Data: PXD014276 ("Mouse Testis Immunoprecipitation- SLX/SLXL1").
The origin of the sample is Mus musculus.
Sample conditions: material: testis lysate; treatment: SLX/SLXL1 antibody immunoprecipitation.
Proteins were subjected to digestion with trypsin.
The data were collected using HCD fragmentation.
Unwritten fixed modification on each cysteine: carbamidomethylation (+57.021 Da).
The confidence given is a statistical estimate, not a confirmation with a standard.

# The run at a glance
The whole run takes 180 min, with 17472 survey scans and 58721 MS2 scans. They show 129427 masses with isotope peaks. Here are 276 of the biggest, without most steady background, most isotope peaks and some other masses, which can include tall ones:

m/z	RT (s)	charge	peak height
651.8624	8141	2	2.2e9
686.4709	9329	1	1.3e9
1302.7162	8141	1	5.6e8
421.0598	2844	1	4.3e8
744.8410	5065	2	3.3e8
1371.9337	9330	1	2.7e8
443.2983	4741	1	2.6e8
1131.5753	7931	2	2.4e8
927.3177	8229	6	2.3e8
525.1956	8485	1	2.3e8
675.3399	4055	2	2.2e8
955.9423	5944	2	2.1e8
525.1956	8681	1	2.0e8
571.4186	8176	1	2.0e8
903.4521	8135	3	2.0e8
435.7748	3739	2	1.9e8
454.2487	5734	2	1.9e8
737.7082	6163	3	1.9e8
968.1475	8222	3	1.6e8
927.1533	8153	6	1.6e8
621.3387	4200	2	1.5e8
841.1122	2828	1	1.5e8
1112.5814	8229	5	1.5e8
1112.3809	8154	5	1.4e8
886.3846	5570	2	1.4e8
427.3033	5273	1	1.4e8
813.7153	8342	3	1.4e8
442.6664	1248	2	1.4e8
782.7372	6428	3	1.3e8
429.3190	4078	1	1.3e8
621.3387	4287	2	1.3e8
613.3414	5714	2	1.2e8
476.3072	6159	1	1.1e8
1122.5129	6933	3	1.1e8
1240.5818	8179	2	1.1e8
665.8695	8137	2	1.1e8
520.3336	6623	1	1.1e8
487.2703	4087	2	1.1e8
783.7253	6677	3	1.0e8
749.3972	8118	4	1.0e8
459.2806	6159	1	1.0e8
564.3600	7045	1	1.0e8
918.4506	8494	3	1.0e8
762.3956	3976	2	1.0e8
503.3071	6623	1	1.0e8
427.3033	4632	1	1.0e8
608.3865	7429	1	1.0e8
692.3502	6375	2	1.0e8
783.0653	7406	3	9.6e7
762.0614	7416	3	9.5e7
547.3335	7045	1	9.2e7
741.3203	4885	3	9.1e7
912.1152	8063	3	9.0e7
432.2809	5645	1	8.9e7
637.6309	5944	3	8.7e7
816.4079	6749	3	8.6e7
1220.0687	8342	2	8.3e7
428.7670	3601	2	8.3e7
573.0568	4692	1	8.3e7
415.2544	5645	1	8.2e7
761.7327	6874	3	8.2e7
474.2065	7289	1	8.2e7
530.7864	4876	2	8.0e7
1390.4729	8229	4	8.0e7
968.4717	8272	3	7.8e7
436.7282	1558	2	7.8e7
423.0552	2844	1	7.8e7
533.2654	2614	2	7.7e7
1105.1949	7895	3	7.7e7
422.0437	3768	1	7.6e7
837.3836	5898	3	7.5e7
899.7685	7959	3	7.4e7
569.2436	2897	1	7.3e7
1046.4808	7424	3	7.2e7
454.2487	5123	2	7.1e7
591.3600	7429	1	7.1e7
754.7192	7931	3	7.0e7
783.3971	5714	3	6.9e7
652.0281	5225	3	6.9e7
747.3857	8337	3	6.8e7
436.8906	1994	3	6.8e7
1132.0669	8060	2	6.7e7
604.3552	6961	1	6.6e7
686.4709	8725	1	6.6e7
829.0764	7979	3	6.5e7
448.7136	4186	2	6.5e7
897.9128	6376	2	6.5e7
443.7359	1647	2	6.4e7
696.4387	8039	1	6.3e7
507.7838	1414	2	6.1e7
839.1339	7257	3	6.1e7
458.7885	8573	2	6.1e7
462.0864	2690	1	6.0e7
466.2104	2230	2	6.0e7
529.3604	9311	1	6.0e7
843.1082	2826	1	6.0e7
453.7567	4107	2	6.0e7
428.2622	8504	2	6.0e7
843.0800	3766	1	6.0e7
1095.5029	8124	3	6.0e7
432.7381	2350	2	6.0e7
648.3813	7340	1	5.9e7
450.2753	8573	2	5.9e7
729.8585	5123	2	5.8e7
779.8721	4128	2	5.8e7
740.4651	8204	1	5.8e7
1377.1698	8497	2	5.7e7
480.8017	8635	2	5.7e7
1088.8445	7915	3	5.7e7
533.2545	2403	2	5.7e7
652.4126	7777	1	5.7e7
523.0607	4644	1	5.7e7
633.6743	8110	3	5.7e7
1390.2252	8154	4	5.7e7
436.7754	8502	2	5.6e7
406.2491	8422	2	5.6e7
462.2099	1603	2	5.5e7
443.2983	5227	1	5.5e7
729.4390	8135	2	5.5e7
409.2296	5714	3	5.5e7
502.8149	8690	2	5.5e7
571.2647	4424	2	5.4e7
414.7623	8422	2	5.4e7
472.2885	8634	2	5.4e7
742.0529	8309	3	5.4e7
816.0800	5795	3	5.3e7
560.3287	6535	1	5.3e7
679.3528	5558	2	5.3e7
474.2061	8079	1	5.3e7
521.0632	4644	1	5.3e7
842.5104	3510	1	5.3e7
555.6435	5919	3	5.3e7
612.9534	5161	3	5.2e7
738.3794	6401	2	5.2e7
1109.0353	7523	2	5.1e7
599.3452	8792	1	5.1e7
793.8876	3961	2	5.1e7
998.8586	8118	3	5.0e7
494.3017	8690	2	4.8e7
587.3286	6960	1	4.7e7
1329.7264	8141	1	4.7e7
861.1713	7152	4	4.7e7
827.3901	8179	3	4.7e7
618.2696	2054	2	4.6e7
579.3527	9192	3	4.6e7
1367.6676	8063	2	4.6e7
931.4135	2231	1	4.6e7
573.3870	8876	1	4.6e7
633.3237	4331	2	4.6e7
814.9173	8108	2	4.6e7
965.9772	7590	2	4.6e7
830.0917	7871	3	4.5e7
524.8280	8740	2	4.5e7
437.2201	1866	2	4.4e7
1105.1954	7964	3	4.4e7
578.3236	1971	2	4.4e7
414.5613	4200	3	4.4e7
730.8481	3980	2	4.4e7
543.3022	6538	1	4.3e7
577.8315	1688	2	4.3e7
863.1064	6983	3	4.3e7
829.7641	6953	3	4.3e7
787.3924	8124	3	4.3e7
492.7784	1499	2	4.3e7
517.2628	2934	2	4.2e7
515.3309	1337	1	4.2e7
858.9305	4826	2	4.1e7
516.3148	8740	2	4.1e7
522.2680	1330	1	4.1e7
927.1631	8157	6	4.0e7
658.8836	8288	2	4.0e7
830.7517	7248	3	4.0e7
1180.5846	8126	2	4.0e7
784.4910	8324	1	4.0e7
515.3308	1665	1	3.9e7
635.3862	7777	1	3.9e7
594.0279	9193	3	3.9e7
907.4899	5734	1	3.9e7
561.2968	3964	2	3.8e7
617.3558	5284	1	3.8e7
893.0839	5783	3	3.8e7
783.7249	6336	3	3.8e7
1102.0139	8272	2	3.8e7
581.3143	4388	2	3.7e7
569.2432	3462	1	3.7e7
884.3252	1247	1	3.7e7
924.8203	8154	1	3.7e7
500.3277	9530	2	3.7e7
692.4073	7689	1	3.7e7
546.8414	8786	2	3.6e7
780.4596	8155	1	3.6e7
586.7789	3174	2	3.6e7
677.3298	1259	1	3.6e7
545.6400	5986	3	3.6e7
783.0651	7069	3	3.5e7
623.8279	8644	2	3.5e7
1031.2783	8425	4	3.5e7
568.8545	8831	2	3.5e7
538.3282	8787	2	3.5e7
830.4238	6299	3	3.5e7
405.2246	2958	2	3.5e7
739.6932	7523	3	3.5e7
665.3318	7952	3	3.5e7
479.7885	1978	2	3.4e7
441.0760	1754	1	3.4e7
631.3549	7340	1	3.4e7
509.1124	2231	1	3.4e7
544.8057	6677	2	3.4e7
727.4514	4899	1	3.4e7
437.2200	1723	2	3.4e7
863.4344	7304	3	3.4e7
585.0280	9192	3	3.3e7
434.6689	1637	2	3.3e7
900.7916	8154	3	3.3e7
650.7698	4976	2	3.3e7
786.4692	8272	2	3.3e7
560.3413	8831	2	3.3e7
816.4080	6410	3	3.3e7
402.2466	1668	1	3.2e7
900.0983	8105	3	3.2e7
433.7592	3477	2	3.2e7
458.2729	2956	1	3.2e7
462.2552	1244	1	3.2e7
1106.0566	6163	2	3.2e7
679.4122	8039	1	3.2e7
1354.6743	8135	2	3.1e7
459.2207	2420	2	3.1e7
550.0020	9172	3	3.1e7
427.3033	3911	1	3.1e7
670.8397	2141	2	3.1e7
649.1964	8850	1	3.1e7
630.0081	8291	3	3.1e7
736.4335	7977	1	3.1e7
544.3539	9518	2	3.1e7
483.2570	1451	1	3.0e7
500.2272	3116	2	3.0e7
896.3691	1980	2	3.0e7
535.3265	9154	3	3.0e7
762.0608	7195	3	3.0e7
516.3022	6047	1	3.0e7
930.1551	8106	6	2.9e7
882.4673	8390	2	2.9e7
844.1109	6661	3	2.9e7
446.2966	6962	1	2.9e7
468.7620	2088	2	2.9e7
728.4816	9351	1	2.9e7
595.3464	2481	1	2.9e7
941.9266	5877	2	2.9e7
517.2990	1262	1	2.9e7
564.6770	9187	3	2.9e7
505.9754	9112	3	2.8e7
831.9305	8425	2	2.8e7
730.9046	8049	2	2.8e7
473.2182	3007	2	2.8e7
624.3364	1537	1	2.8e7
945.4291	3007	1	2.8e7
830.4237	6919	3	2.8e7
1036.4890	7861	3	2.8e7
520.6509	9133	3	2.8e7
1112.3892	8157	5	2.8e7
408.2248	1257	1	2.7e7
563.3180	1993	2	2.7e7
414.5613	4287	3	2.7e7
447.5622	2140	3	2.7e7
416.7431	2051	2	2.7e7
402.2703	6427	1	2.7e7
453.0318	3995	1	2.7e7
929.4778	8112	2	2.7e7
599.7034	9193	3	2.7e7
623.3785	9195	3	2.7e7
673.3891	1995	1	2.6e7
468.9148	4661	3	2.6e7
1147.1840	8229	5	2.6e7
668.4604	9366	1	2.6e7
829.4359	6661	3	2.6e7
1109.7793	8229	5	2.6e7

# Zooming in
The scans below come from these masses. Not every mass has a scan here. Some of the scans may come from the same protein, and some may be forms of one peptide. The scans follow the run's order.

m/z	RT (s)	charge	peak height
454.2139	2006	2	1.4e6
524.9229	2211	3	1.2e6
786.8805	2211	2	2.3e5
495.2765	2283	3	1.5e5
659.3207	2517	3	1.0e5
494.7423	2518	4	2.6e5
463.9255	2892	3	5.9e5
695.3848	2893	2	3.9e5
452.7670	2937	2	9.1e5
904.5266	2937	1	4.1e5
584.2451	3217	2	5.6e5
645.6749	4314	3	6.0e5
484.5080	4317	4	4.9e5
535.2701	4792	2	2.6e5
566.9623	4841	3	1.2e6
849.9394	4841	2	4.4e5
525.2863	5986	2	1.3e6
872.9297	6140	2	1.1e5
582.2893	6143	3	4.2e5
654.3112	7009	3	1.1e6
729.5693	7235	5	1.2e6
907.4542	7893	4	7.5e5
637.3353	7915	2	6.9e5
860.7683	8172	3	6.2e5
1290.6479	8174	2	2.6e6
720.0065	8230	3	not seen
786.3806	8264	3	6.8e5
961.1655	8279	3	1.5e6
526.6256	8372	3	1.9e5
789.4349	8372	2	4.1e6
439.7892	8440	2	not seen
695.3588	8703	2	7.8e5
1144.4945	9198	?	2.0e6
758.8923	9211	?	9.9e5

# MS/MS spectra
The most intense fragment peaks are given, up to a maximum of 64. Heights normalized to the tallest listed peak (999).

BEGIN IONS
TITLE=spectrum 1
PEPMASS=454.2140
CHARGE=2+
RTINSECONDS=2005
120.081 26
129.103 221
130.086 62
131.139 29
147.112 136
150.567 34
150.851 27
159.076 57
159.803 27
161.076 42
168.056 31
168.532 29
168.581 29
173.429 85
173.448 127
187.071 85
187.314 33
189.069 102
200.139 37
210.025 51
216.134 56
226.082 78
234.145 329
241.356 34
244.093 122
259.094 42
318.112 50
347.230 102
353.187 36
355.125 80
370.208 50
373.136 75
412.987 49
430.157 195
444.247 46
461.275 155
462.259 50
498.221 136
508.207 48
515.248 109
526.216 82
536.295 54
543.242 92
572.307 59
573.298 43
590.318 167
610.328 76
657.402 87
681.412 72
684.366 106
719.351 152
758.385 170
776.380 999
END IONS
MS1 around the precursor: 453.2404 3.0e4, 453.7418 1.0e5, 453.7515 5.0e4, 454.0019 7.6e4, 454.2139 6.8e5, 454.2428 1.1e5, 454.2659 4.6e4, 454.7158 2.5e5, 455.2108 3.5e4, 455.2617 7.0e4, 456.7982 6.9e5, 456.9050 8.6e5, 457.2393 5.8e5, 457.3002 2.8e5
Peptide call: MGEENISK (almost certain, 99%)
Protein: Tudor domain-containing protein 6 (Tdrd6, P61407)
Peak assignments:
  776.380 y_7
  234.145 y_2
  129.103 y_1-H2O
  430.157 int. GEEN
  590.318 y_5
  461.275 y_4
  719.351 y_6
  147.112 y_1
  244.093 int. EN
  189.069 b_2
  347.230 y_3
  187.071 int. GE
  355.125 int. EEN-H2O
  226.082 int. EN-H2O
  373.136 int. EEN
  130.086 y_1-NH3
  572.307 y_5-H2O
  159.076 int. GE-CO
  216.134 y_2-H2O
  318.112 b_3
  444.247 y_4-NH3
  573.298 y_5-NH3
  259.094 int. EE
  161.076 a_2

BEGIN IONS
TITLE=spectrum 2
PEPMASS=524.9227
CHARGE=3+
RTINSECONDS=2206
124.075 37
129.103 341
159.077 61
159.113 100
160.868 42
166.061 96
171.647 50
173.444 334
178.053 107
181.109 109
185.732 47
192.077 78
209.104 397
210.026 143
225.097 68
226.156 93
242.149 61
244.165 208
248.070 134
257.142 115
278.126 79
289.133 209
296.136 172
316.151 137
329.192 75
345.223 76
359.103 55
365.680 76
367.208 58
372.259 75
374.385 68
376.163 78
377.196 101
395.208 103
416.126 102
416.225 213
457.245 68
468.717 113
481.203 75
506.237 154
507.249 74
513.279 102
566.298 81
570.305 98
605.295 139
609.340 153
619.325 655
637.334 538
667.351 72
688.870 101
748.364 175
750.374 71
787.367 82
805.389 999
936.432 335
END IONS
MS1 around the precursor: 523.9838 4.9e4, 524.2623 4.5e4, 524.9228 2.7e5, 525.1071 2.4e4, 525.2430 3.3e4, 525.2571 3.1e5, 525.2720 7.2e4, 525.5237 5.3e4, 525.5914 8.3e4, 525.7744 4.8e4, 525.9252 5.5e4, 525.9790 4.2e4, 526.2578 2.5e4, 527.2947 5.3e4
Peptide call: AHSVEIMGESCKPK (almost certain, 99%)
Protein: a variant or close relative of Tudor domain-containing protein 6 (Tdrd6, P61407)
Peak assignments:
  805.389 y_7
  619.325 y_5
  637.334 b_6
  209.104 b_2
  129.103 y_1-H2O
  936.432 y_8
  289.133 int. CK
  244.165 y_2
  748.364 y_6
  296.136 b_3
  506.237 b_5-H2O
  609.340 a_6
  316.151 int. SVE
  248.070 int. SC
  468.717 y_8++
  181.109 a_2
  395.208 b_4
  377.196 b_4-H2O
  226.156 y_2-H2O
  787.367 y_7-H2O
  278.126 b_3-H2O
  376.163 int. SCK
  365.680 y_6-H2O++
  372.259 y_3
  750.374 b_7-H2O
  225.097 int. HS
  367.208 a_4

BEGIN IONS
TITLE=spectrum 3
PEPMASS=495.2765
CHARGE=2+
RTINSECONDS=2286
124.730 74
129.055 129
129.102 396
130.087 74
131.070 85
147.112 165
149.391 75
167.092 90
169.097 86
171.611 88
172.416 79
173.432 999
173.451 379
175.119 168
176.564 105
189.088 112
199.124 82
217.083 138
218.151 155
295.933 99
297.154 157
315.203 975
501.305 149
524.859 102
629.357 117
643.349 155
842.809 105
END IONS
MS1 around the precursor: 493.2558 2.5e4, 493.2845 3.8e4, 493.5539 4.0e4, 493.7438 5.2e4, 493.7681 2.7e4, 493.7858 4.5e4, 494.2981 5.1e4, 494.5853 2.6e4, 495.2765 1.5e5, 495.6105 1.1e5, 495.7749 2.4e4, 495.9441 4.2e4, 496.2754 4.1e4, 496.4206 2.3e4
Peptide call: unassigned

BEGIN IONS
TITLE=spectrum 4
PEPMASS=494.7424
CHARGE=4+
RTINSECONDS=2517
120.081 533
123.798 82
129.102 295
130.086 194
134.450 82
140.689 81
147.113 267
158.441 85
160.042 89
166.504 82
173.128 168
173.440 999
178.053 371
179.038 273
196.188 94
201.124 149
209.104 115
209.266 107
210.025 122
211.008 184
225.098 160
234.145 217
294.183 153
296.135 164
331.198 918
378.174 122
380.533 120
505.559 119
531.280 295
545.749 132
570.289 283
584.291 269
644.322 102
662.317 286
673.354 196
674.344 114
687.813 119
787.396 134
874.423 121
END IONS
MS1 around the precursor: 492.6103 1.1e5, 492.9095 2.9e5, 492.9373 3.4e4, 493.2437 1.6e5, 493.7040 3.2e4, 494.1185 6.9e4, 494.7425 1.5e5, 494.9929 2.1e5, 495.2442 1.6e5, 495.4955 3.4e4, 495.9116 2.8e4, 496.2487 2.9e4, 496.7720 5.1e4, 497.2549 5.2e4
Peptide call: LSAHSPGHVSGHFMAEPSK (almost certain, 99%)
Protein: Tudor domain-containing protein 6 (Tdrd6, P61407)
Peak assignments:
  331.198 y_3
  120.081 imm(F)
  129.102 y_1-H2O
  531.280 y_5
  662.317 y_6
  584.291 b_12++
  147.113 y_1
  234.145 y_2
  130.086 y_1-NH3
  173.128 a_2
  296.135 int. SAH
  225.098 int. HS
  201.124 b_2
  787.396 b_8
  545.749 y_10++
  209.104 int. AH

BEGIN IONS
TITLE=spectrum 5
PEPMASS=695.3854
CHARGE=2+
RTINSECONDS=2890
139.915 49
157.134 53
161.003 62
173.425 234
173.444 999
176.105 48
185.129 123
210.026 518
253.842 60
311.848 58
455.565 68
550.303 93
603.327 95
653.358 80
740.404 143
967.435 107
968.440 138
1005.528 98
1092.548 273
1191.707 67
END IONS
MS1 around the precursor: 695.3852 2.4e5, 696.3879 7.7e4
Peptide call: ALISGAHSLEHVR (highly likely, 90%)
Protein: Tudor domain-containing protein 6 (Tdrd6, P61407)
Peak assignments:
  1092.548 y_10
  740.404 y_6
  185.129 b_2
  1005.528 y_9
  603.327 y_11++
  157.134 a_2

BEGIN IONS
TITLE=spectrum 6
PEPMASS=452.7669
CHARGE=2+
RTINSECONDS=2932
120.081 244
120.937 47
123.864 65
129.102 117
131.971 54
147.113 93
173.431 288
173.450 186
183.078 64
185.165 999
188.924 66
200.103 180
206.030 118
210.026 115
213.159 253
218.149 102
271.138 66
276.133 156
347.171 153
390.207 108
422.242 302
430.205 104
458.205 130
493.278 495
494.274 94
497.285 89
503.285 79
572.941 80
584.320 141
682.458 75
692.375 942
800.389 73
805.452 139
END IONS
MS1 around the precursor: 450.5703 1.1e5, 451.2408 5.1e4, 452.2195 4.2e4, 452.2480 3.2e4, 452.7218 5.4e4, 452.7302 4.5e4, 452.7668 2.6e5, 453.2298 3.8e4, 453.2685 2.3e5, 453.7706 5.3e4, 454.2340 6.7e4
Peptide call: VIAQAGFAK (almost certain, 99%)
Protein: Tudor domain-containing protein 6 (Tdrd6, P61407)
Peak assignments:
  185.165 a_2
  692.375 y_7
  493.278 y_5
  422.242 y_4
  213.159 b_2
  120.081 imm(F)
  200.103 int. AQ
  276.133 int. AGF
  347.171 int. AGFA
  805.452 y_8
  129.102 y_1-H2O
  218.149 y_2
  147.113 y_1

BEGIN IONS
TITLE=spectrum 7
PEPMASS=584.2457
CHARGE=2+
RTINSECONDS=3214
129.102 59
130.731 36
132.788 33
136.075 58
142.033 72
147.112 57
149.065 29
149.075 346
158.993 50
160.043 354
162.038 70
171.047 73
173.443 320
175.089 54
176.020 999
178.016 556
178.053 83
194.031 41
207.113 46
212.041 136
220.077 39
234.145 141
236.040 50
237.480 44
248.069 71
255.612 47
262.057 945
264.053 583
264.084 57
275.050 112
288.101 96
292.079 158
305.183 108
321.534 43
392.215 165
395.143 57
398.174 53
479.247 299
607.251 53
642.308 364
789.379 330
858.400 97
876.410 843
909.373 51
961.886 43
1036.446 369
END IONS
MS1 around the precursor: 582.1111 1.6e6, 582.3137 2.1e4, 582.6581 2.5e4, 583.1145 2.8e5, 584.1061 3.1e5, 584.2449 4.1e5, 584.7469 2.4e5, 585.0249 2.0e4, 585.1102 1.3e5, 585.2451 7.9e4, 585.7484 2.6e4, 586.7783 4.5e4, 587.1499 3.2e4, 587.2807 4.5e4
Peptide call: MCSFYSSASK (almost certain, 99%)
Protein: Tudor domain-containing protein 6 (Tdrd6, P61407)
Peak assignments:
  876.410 y_8
  1036.446 y_9
  642.308 y_6
  789.379 y_7
  479.247 y_5
  392.215 y_4
  292.079 b_2
  234.145 y_2
  305.183 y_3
  858.400 y_8-H2O
  129.102 y_1-H2O
  136.075 imm(Y)
  264.084 a_2
  147.112 y_1
  398.174 int. SFY

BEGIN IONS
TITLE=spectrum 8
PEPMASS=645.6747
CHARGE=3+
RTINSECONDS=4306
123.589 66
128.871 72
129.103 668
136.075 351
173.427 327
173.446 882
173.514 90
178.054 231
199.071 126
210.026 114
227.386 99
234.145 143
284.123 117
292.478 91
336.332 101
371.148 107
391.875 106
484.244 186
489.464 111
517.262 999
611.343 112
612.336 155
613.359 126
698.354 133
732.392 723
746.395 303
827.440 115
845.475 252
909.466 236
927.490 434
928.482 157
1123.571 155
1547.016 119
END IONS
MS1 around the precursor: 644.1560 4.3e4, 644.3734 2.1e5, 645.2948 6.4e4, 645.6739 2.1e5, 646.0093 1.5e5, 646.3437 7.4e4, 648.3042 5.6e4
Peptide call: ESVKPSLADYLSKPGESK (highly likely, 90%)
Protein: a variant or close relative of Tudor domain-containing protein 6 (Tdrd6, P61407)
Peak assignments:
  517.262 y_5
  732.392 y_7
  129.103 y_1-H2O
  927.490 b_9
  136.075 imm(Y)
  746.395 y_14++
  845.475 y_8
  909.466 b_9-H2O
  484.244 int. PSLAD
  1123.571 y_10
  234.145 y_2
  199.071 b_2-H2O
  284.123 int. PGE

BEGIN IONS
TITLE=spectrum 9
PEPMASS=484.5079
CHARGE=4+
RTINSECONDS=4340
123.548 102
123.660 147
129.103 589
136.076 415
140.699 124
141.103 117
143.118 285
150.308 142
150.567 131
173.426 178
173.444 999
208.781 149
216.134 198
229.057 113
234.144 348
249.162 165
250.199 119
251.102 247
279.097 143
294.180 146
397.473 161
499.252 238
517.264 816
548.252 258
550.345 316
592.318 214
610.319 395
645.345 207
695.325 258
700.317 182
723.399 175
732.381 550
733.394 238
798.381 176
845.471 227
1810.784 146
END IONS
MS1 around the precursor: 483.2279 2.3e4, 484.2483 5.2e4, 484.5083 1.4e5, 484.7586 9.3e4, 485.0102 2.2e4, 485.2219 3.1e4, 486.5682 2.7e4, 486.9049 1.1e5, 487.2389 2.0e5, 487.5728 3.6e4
The same neutral mass as scan 8, at another charge. Recurring here: that scan's y_2, y_5, y_7 and y_8.
Peptide call: ESVKPSLADYLSKPGESK (highly likely, 90%)
Protein: a variant or close relative of Tudor domain-containing protein 6 (Tdrd6, P61407)
Peak assignments:
  517.264 y_5
  129.103 y_1-H2O
  732.381 y_7
  136.076 imm(Y)
  610.319 b_6-H2O
  234.144 y_2
  499.252 y_5-H2O
  845.471 y_8
  645.345 y_6
  216.134 y_2-H2O
  723.399 b_7-H2O

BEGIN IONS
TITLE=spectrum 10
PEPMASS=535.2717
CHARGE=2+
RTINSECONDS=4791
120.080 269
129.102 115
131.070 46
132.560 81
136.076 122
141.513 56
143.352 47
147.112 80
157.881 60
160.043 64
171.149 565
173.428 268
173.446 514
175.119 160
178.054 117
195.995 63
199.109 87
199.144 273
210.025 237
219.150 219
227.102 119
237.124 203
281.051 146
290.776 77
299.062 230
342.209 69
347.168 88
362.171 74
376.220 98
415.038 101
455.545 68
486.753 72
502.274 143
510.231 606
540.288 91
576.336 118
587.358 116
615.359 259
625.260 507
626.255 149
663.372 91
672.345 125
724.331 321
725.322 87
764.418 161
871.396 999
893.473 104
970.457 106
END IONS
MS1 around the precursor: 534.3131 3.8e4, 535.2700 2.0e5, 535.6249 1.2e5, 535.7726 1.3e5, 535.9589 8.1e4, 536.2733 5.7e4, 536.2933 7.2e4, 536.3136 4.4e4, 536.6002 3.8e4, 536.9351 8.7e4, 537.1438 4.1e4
Peptide call: VVFVDYGDR (almost certain, 99%)
Protein: Tudor domain-containing protein 6 (Tdrd6, P61407)
Peak assignments:
  871.396 y_7
  510.231 y_4
  171.149 a_2
  625.260 y_5
  724.331 y_6
  199.144 b_2
  120.080 imm(F)
  175.119 y_1
  136.076 imm(Y)
  970.457 y_8
  347.168 y_3
  362.171 int. FVD
Apparently also in the isolation window: KMELLPETSSLTQK, charge 3, m/z 535.63; its peaks: y_1 147.112, y_3 376.220, y_5 576.336, b_5 615.359, y_6 663.372, y_7 764.418

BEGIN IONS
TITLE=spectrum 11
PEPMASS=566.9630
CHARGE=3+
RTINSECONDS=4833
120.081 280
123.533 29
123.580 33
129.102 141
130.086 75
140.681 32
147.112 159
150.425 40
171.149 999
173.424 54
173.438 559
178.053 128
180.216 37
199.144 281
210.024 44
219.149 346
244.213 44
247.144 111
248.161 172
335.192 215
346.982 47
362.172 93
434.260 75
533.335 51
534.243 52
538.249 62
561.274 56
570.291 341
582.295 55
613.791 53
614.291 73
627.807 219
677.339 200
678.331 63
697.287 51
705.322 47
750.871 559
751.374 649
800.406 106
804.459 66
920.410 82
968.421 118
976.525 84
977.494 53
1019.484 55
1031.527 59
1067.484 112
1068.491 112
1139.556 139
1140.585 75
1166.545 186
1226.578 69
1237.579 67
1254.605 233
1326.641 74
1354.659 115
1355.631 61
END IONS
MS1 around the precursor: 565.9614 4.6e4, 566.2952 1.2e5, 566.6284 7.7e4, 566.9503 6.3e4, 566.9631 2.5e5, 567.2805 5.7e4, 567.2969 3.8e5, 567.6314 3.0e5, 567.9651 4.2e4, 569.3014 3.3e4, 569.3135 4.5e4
Relative to scan 10, this peptide measures about 629.34 Da heavier. Recurring here: scan 10's b_2. Moved by the same mass: that scan's y_1 to 804.459 (y_7 here), y_3 to 976.525 (y_9 here), y_4 to 1139.556 (y_10 here), y_5 to 1254.605 (y_11 here).
Peptide call: VVFVDYGDRDVVSTK (almost certain, 99%)
Protein: Tudor domain-containing protein 6 (Tdrd6, P61407)
Peak assignments:
  171.149 a_2
  751.374 y_13++ isotope
  750.871 y_13++
  219.149 int. VF-CO
  570.291 y_10++
  199.144 b_2
  120.081 imm(F)
  1254.605 y_11
  627.807 y_11++
  335.192 y_3
  677.339 y_12++
  1166.545 b_10
  248.161 y_2
  147.112 y_1
  129.102 y_1-H2O
  1139.556 y_10
  247.144 int. VF
  800.406 y_14++
  362.172 int. FVD
  976.525 y_9
  434.260 y_4
  130.086 y_1-NH3
  1237.579 y_11-NH3
  804.459 y_7
  561.274 y_10-H2O++
  533.335 y_5

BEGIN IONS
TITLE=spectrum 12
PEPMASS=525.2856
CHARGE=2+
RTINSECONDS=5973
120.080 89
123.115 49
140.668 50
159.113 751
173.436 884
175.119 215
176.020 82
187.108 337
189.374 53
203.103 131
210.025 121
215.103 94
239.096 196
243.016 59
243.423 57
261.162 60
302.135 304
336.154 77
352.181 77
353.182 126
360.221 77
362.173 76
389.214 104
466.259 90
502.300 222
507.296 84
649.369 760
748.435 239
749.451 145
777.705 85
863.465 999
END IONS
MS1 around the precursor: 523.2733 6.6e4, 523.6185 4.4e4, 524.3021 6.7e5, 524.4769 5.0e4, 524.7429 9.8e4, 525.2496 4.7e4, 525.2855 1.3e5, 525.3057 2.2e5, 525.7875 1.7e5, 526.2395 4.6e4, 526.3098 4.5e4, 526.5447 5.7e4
Peptide call: SVDVFLVDR (almost certain, 99%)
Protein: Tudor domain-containing protein 6 (Tdrd6, P61407)
Peak assignments:
  863.465 y_7
  649.369 y_5
  159.113 a_2
  187.108 b_2
  302.135 b_3
  748.435 y_6
  502.300 y_4
  175.119 y_1
  389.214 y_3
  215.103 int. VD
  120.080 imm(F)
  362.173 int. DVF
  261.162 int. FL

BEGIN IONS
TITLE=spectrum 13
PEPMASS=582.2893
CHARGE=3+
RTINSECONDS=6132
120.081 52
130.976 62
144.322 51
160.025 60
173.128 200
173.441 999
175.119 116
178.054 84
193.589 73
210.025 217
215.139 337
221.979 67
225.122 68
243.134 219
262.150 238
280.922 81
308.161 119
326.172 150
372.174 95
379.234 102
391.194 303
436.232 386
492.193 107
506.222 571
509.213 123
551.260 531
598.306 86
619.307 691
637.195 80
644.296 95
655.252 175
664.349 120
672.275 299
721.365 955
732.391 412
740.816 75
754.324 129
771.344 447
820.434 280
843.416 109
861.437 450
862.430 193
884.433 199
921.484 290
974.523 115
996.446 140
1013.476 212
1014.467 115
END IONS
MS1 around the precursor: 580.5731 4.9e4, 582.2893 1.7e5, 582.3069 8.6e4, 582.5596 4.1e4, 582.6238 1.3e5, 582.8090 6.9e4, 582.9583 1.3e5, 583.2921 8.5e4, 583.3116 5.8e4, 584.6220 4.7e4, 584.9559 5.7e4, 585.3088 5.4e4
Peptide call: QDHQYVIEILDESR (almost certain, 99%)
Protein: Tudor domain-containing protein 6 (Tdrd6, P61407)
Peak assignments:
  619.307 y_5
  506.222 y_4
  861.437 y_7
  771.344 b_6
  732.391 y_6
  215.139 int. IE-CO
  391.194 y_3
  672.275 b_5
  262.150 y_2
  243.134 int. IE
  1013.476 b_8
  884.433 b_7
  655.252 b_5-NH3
  996.446 b_8-NH3
  754.324 b_6-NH3
  509.213 b_4
  175.119 y_1
  974.523 y_8
  843.416 y_7-H2O
  492.193 b_4-NH3

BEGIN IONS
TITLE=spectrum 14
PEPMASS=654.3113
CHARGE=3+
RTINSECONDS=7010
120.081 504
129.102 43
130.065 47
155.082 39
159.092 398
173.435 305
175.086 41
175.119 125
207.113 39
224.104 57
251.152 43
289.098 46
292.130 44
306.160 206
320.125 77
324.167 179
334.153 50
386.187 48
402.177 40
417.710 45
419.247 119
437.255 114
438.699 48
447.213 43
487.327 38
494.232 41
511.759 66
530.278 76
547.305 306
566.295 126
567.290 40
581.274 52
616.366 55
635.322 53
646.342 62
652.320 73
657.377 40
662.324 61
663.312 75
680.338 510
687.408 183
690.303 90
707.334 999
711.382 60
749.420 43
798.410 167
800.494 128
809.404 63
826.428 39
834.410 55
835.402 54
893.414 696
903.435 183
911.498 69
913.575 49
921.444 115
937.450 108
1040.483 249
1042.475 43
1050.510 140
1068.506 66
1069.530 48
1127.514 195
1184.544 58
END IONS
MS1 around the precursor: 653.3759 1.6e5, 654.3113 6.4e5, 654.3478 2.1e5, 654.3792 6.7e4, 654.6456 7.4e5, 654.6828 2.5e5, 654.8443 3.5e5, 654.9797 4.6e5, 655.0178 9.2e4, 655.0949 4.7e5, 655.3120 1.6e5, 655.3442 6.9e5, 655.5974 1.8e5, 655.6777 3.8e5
Peptide call: VSHIENPGSFWCQLMR (almost certain, 99%)
Protein: Tudor domain-containing protein 6 (Tdrd6, P61407)
Peak assignments:
  707.334 y_5
  893.414 y_6
  680.338 b_6
  120.081 imm(F)
  159.092 imm(W)
  547.305 y_4
  1040.483 y_7
  306.160 y_2
  1127.514 y_8
  903.435 b_9-H2O
  324.167 b_3
  1050.510 b_10-H2O
  566.295 b_5
  175.119 y_1
  419.247 y_3
  921.444 b_9
  437.255 b_4
  690.303 y_5-NH3
  530.278 y_4-NH3
  663.312 b_6-NH3
  1068.506 b_10
  662.324 b_6-H2O
  1184.544 y_9
  834.410 b_8
  334.153 int. FW
  438.699 y_6-NH3++
  289.098 int. CQ
  417.710 b_8++
  292.130 int. GSF
  251.152 int. HI
  447.213 y_6++
  155.082 int. PG
Apparently also in the isolation window: TFHIFYQLLSGAGEHLK, charge 3, m/z 654.35; its peaks: y_7 711.382, y_8 798.410, b_6 809.404, y_9 911.498

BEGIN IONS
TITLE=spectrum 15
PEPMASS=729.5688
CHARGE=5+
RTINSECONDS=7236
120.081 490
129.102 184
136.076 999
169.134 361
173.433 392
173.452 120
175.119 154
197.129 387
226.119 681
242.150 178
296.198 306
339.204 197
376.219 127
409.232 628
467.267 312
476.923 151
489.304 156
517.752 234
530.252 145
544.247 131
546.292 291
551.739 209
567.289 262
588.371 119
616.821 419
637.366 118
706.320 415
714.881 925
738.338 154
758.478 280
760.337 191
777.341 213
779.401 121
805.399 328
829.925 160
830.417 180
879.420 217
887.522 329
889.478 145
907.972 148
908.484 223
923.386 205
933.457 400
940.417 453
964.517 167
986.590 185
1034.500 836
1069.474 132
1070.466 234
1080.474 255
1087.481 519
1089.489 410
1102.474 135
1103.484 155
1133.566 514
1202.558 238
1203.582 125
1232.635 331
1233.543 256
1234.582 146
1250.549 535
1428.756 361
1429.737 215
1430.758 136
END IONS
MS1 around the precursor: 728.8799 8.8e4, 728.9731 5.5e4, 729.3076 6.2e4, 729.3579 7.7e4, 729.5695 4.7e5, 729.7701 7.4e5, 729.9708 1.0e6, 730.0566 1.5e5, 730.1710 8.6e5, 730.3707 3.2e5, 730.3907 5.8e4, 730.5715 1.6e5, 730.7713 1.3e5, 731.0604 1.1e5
Peptide call: QEHPGLDYFYPQLQLGVTEPVVVTQVCHPHR (almost certain, 99%)
Protein: Tudor domain-containing protein 6 (Tdrd6, P61407)
Peak assignments:
  136.076 imm(Y)
  714.881 y_12++
  1034.500 y_8
  226.119 int. PQ
  409.232 y_3
  1250.549 b_10
  1087.481 b_9
  1133.566 y_9
  120.081 imm(F)
  940.417 b_8
  616.821 y_10++
  706.320 y_5
  933.457 y_7
  197.129 int. PV
  1428.756 y_12
  169.134 int. PV-CO
  1232.635 y_10
  805.399 y_6
  296.198 int. PVV
  546.292 y_4
  567.289 y_9++
  1070.466 b_9-NH3
  517.752 y_8++
  923.386 b_8-NH3
  339.204 int. PQL
  242.150 int. QL
  964.517 y_17++
  829.925 y_14++
  175.119 y_1
  738.338 b_12++
  476.923 y_12+++
  907.972 y_16++
  1069.474 b_9-H2O
  544.247 b_9++
  779.401 y_13++
  637.366 int. PQLQLG

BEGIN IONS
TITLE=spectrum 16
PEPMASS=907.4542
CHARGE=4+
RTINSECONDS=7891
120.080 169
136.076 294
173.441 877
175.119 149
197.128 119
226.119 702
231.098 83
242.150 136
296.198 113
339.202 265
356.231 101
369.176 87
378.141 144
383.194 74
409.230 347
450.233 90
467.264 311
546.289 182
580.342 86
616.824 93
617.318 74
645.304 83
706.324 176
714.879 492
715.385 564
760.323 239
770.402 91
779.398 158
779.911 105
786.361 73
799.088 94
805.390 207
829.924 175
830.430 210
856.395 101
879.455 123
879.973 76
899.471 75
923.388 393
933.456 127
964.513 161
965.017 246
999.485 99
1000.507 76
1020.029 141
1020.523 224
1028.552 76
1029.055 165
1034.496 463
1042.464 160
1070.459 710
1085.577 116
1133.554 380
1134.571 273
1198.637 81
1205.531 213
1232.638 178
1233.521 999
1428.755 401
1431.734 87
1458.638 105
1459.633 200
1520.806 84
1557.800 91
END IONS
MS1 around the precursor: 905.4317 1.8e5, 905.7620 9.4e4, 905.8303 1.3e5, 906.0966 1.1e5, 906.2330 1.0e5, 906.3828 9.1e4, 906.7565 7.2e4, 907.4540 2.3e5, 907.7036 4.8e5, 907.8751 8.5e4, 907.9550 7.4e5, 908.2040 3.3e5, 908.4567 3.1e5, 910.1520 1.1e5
Against scan 15, this peptide measures about 17.02 Da lighter. Shared peaks include that scan's y_9, y_10, y_10++, y_12, y_12++, y_13++, y_14++ and y_17++. Shifted by that mass: that scan's b_8 to 923.388, b_9 to 1070.459, b_10 to 1233.521.
Peptide call: [Gln->pyro-Glu]-QEHPGLDYFYPQLQLGVTEPVVVTQVCHPHR (almost certain, 99%)
Protein: Tudor domain-containing protein 6 (Tdrd6, P61407)
Peak assignments:
  1233.521 b_10
  1070.459 b_9
  226.119 int. PQ
  715.385 y_12++ isotope
  714.879 y_12++
  1034.496 y_8
  1428.755 y_12
  923.388 b_8
  1133.554 y_9
  409.230 y_3
  467.264 int. PQLQ
  136.076 imm(Y)
  339.202 int. PQL
  965.017 y_17++ isotope
  760.323 b_7
  1020.523 y_18-NH3++ isotope
  1205.531 a_10
  830.430 y_14++ isotope
  805.390 y_6
  546.289 y_4
  1232.638 y_10
  706.324 y_5
  829.924 y_14++
  120.080 imm(F)
  1029.055 y_18++ isotope
  964.513 y_17++
  1042.464 a_9
  779.398 y_13++
  175.119 y_1
  378.141 b_3
  1020.029 y_18-NH3++
  242.150 int. QL
  933.456 y_7
  879.455 y_15++
  197.128 int. PV
  296.198 int. PVV
  1458.638 b_12
  616.824 y_10++
  1557.800 y_13
  770.402 y_13-H2O++
  580.342 int. PQLQL
  231.098 int. TE
  645.304 b_6
  1028.552 y_18++
  383.194 int. PGLD
  786.361 b_13++

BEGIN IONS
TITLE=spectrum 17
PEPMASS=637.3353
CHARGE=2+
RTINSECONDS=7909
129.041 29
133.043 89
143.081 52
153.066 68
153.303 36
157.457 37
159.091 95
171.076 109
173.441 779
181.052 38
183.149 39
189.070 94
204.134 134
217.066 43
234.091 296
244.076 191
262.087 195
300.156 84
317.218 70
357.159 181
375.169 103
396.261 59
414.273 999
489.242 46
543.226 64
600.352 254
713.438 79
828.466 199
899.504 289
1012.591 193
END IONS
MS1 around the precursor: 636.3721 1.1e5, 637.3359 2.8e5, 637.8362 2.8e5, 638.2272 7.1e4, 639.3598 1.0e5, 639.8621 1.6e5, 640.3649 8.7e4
Peptide call: CTLADIWPLGK (almost certain, 99%)
Protein: Tudor domain-containing protein 6 (Tdrd6, P61407)
Peak assignments:
  414.273 y_4
  234.091 a_2
  899.504 y_8
  600.352 y_5
  828.466 y_7
  262.087 b_2
  1012.591 y_9
  244.076 b_2-H2O
  357.159 b_3-H2O
  204.134 y_2
  375.169 b_3
  159.091 imm(W)
  133.043 a_1
  300.156 int. LAD
  713.438 y_6
  317.218 y_3
  543.226 b_5-H2O
  396.261 y_4-H2O

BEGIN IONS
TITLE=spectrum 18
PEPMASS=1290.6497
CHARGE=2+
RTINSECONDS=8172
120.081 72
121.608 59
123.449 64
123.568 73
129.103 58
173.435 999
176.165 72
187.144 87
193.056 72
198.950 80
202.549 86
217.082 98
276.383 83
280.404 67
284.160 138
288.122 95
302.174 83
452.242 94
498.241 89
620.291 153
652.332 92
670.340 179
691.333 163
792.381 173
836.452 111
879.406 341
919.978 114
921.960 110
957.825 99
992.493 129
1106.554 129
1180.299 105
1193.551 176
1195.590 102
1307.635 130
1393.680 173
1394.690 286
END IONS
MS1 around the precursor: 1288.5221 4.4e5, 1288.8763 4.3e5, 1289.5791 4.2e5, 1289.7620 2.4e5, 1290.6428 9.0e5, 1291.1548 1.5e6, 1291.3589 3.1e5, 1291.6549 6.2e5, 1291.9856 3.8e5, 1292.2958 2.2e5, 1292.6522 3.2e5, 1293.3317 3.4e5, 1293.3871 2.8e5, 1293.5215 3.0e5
Peptide call: TLSVSEALADTVSLSNLSTAQDTEK (highly likely, 90%)
Protein: Tudor domain-containing protein 6 (Tdrd6, P61407)
Peak assignments:
  879.406 y_8
  1394.690 y_13 isotope
  670.340 b_7-H2O
  1193.551 y_11
  1393.680 y_13
  792.381 y_7
  691.333 y_6
  620.291 y_5
  284.160 b_3-H2O
  1106.554 y_10
  992.493 y_9
  288.122 int. SEA
  187.144 a_2
  302.174 b_3
  129.103 y_1-H2O

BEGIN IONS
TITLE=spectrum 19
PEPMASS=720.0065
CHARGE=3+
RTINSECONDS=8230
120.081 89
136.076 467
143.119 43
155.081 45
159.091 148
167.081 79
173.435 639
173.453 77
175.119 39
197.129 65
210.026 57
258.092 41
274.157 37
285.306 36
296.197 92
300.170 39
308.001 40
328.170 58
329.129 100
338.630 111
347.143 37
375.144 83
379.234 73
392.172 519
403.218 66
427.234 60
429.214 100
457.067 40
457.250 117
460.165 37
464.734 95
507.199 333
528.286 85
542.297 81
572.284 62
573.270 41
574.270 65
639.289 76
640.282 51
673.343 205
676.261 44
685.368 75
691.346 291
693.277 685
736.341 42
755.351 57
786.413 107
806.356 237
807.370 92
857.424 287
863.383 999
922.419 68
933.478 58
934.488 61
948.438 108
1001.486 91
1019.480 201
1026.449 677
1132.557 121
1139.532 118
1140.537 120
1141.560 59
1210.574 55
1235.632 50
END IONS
Peptide call: MPVVTYPCALYGLWDCGR (almost certain, 99%)
Protein: Tudor domain-containing protein 6 (Tdrd6, P61407)
Peak assignments:
  863.383 y_7
  693.277 y_5
  1026.449 y_8
  392.172 y_3
  136.076 imm(Y)
  507.199 y_4
  691.346 b_6
  806.356 y_6
  673.343 b_6-H2O
  1019.480 b_9
  159.091 imm(W)
  1132.557 b_10
  1140.537 y_9 isotope
  1139.532 y_9
  338.630 y_5-NH3++
  948.438 b_8
  329.129 int. PCA
  296.197 int. PVV
  528.286 b_5
  375.144 y_3-NH3
  197.129 int. PV
  427.234 b_4
  328.170 b_3
  1210.574 y_10
  676.261 y_5-NH3
  258.092 int. PC
  300.170 a_3
  175.119 y_1
  347.143 y_5++

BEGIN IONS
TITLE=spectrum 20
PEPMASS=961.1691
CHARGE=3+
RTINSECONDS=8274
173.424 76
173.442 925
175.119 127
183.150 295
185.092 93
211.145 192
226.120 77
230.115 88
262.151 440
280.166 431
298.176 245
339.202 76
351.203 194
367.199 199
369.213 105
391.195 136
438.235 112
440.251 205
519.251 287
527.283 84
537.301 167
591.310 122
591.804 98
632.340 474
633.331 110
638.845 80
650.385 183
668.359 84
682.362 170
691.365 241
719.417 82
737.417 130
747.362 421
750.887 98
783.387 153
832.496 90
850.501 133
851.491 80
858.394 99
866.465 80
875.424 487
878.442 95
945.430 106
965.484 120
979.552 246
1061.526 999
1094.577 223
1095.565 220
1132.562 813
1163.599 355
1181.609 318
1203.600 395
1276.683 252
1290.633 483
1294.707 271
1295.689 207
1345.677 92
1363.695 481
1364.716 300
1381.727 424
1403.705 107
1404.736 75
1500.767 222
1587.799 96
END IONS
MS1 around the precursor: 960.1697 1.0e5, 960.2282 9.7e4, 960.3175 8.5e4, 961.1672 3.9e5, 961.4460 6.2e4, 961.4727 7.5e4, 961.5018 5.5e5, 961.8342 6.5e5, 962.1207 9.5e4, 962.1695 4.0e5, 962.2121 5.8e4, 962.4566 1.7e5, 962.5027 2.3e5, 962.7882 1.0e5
Peptide call: LPTPQLSLEDSISPLSAAVSQDIQESR (almost certain, 98%)
Protein: a variant or close relative of Tudor domain-containing protein 6 (Tdrd6, P61407)
Peak assignments:
  1061.526 y_9
  1132.562 y_10
  875.424 y_7
  1290.633 y_12
  632.340 y_5
  262.151 y_2
  280.166 int. ISP-H2O
  1381.727 b_13
  747.362 y_6
  1203.600 y_11
  1163.599 b_11-H2O
  1181.609 b_11
  183.150 a_2
  519.251 y_4
  1294.707 b_12
  1276.683 b_12-H2O
  979.552 b_9
  298.176 int. ISP
  1094.577 b_10
  1500.767 y_14
  440.251 int. TPQL
  211.145 b_2
  650.385 b_6
  537.301 b_5
  391.195 y_3
  850.501 b_8
  737.417 b_7
  175.119 y_1
  1403.705 y_13
  945.430 y_8-NH3
  369.213 int. PLSA
  858.394 y_7-NH3
  750.887 y_14++
  1587.799 y_15
  185.092 int. SP
  832.496 b_8-H2O
  230.115 int. SAA
  668.359 int. PQLSLE
  719.417 b_7-H2O
  226.120 int. PQ
  339.202 int. PQL

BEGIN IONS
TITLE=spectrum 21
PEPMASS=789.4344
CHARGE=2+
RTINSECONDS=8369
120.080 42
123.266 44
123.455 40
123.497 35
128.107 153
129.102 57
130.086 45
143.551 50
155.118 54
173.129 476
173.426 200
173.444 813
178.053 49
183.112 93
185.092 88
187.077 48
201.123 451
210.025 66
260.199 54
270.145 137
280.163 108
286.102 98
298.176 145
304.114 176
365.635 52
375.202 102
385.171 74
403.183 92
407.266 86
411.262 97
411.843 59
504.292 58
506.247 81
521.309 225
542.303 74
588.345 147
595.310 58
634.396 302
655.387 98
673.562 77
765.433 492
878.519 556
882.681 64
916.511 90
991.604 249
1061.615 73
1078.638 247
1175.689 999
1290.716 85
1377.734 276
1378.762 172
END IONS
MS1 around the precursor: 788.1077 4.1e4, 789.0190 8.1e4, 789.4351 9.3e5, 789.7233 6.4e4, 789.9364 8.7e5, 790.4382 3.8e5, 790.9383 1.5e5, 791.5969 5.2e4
Peptide call: VTSDPSLLMLNFLK (almost certain, 99%)
Protein: Tudor domain-containing protein 6 (Tdrd6, P61407)
Peak assignments:
  1175.689 y_10
  878.519 y_7
  765.433 y_6
  173.129 a_2
  201.123 b_2
  634.396 y_5
  1377.734 y_12
  991.604 y_8
  1078.638 y_9
  521.309 y_4
  304.114 int. TSD
  588.345 y_10++
  298.176 int. PSL
  270.145 b_3-H2O
  375.202 int. LNF
  286.102 int. TSD-H2O
  655.387 int. PSLLML
  411.262 int. PSLL
  183.112 b_2-H2O
  403.183 b_4
  185.092 int. PS
  407.266 y_3
  1290.716 y_11
  506.247 int. MLNF
  385.171 b_4-H2O
  542.303 int. PSLLM
  1061.615 y_9-NH3
  129.102 y_1-H2O
  260.199 y_2
  130.086 y_1-NH3
  120.080 imm(F)

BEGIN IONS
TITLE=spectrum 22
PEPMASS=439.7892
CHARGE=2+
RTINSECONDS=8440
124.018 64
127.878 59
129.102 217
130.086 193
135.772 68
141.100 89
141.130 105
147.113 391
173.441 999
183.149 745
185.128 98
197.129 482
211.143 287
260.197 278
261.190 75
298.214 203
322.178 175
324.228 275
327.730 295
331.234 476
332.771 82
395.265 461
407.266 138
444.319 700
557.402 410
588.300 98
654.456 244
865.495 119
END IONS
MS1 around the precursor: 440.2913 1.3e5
Peptide call: [Gln->pyro-Glu]-QLPILALK (almost certain, 99%)
Protein: Tudor domain-containing protein 6 (Tdrd6, P61407)
Peak assignments:
  183.149 int. LP-CO
  444.319 y_4
  197.129 a_2
  331.234 y_3
  395.265 int. PILA
  557.402 y_5
  147.113 y_1
  327.730 y_6++
  211.143 int. LP
  260.197 y_2
  324.228 int. LPI
  654.456 y_6
  129.102 y_1-H2O
  298.214 int. ILA
  130.086 y_1-NH3
  322.178 b_3
  185.128 int. LA

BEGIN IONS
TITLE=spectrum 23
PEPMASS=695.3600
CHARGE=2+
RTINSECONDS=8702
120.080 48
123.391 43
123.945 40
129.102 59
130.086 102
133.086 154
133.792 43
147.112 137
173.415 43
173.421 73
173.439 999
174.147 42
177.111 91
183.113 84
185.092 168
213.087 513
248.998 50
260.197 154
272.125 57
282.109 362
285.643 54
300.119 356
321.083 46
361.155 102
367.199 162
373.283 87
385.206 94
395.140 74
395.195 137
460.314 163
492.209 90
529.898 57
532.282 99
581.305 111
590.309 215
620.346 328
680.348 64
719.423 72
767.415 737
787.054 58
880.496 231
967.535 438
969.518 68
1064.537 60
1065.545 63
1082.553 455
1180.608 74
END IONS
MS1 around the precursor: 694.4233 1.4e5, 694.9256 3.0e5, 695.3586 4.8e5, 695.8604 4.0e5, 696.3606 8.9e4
Peptide call: [Gln->pyro-Glu]-QVPDSLFCSLLK (almost certain, 99%)
Protein: Tudor domain-containing protein 6 (Tdrd6, P61407)
Peak assignments:
  767.415 y_6
  213.087 int. PD
  1082.553 y_9
  967.535 y_8
  282.109 int. PDS-H2O
  300.119 int. PDS
  620.346 y_5
  880.496 y_7
  590.309 y_10++
  185.092 int. PD-CO
  460.314 y_4
  260.197 y_2
  147.112 y_1
  581.305 y_10-H2O++
  361.155 int. CSL
  130.086 y_1-NH3
  492.209 b_5-H2O
  373.283 y_3
  183.113 a_2
  395.140 int. FCS
  1065.545 y_9-NH3
  1064.537 y_9-H2O
  129.102 y_1-H2O
  120.080 imm(F)

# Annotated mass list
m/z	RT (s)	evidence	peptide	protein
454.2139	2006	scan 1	MGEENISK	Tdrd6
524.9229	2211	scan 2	AHSVEIMGESCKPK	a variant or close relative of Tdrd6
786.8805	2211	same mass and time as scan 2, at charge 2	AHSVEIMGESCKPK	a variant or close relative of Tdrd6
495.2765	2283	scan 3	no label	-
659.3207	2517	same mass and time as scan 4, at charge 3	LSAHSPGHVSGHFMAEPSK	Tdrd6
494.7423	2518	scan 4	LSAHSPGHVSGHFMAEPSK	Tdrd6
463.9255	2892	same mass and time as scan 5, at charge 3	ALISGAHSLEHVR	Tdrd6
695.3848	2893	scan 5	ALISGAHSLEHVR	Tdrd6
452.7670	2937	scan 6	VIAQAGFAK	Tdrd6
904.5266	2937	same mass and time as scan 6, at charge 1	VIAQAGFAK	Tdrd6
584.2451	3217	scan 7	MCSFYSSASK	Tdrd6
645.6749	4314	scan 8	ESVKPSLADYLSKPGESK	a variant or close relative of Tdrd6
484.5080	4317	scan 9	ESVKPSLADYLSKPGESK	a variant or close relative of Tdrd6
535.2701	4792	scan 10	VVFVDYGDR	Tdrd6
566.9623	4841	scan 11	VVFVDYGDRDVVSTK	Tdrd6
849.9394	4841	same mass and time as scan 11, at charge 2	VVFVDYGDRDVVSTK	Tdrd6
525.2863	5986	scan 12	SVDVFLVDR	Tdrd6
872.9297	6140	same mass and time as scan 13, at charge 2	QDHQYVIEILDESR	Tdrd6
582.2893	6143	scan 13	QDHQYVIEILDESR	Tdrd6
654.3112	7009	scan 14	VSHIENPGSFWCQLMR	Tdrd6
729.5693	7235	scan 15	QEHPGLDYFYPQLQLGVTEPVVVTQVCHPHR	Tdrd6
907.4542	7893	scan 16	[Gln->pyro-Glu]-QEHPGLDYFYPQLQLGVTEPVVVTQVCHPHR	Tdrd6
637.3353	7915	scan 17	CTLADIWPLGK	Tdrd6
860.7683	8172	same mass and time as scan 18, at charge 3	TLSVSEALADTVSLSNLSTAQDTEK	Tdrd6
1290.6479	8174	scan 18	TLSVSEALADTVSLSNLSTAQDTEK	Tdrd6
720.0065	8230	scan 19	MPVVTYPCALYGLWDCGR	Tdrd6
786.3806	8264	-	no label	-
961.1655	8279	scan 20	LPTPQLSLEDSISPLSAAVSQDIQESR	a variant or close relative of Tdrd6
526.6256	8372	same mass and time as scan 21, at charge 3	VTSDPSLLMLNFLK	Tdrd6
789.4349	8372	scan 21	VTSDPSLLMLNFLK	Tdrd6
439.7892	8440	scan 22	[Gln->pyro-Glu]-QLPILALK	Tdrd6
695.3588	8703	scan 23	[Gln->pyro-Glu]-QVPDSLFCSLLK	Tdrd6
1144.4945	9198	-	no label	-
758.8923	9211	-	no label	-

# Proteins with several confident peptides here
- Scans 1, 2, 4, 5, 6, 7, 8, 9, 10, 11, 12, 13, 14, 15, 16, 17, 18, 19, 20, 21, 22 and 23: 20 peptides of Tudor domain-containing protein 6 (Tdrd6, P61407) or of its close relatives.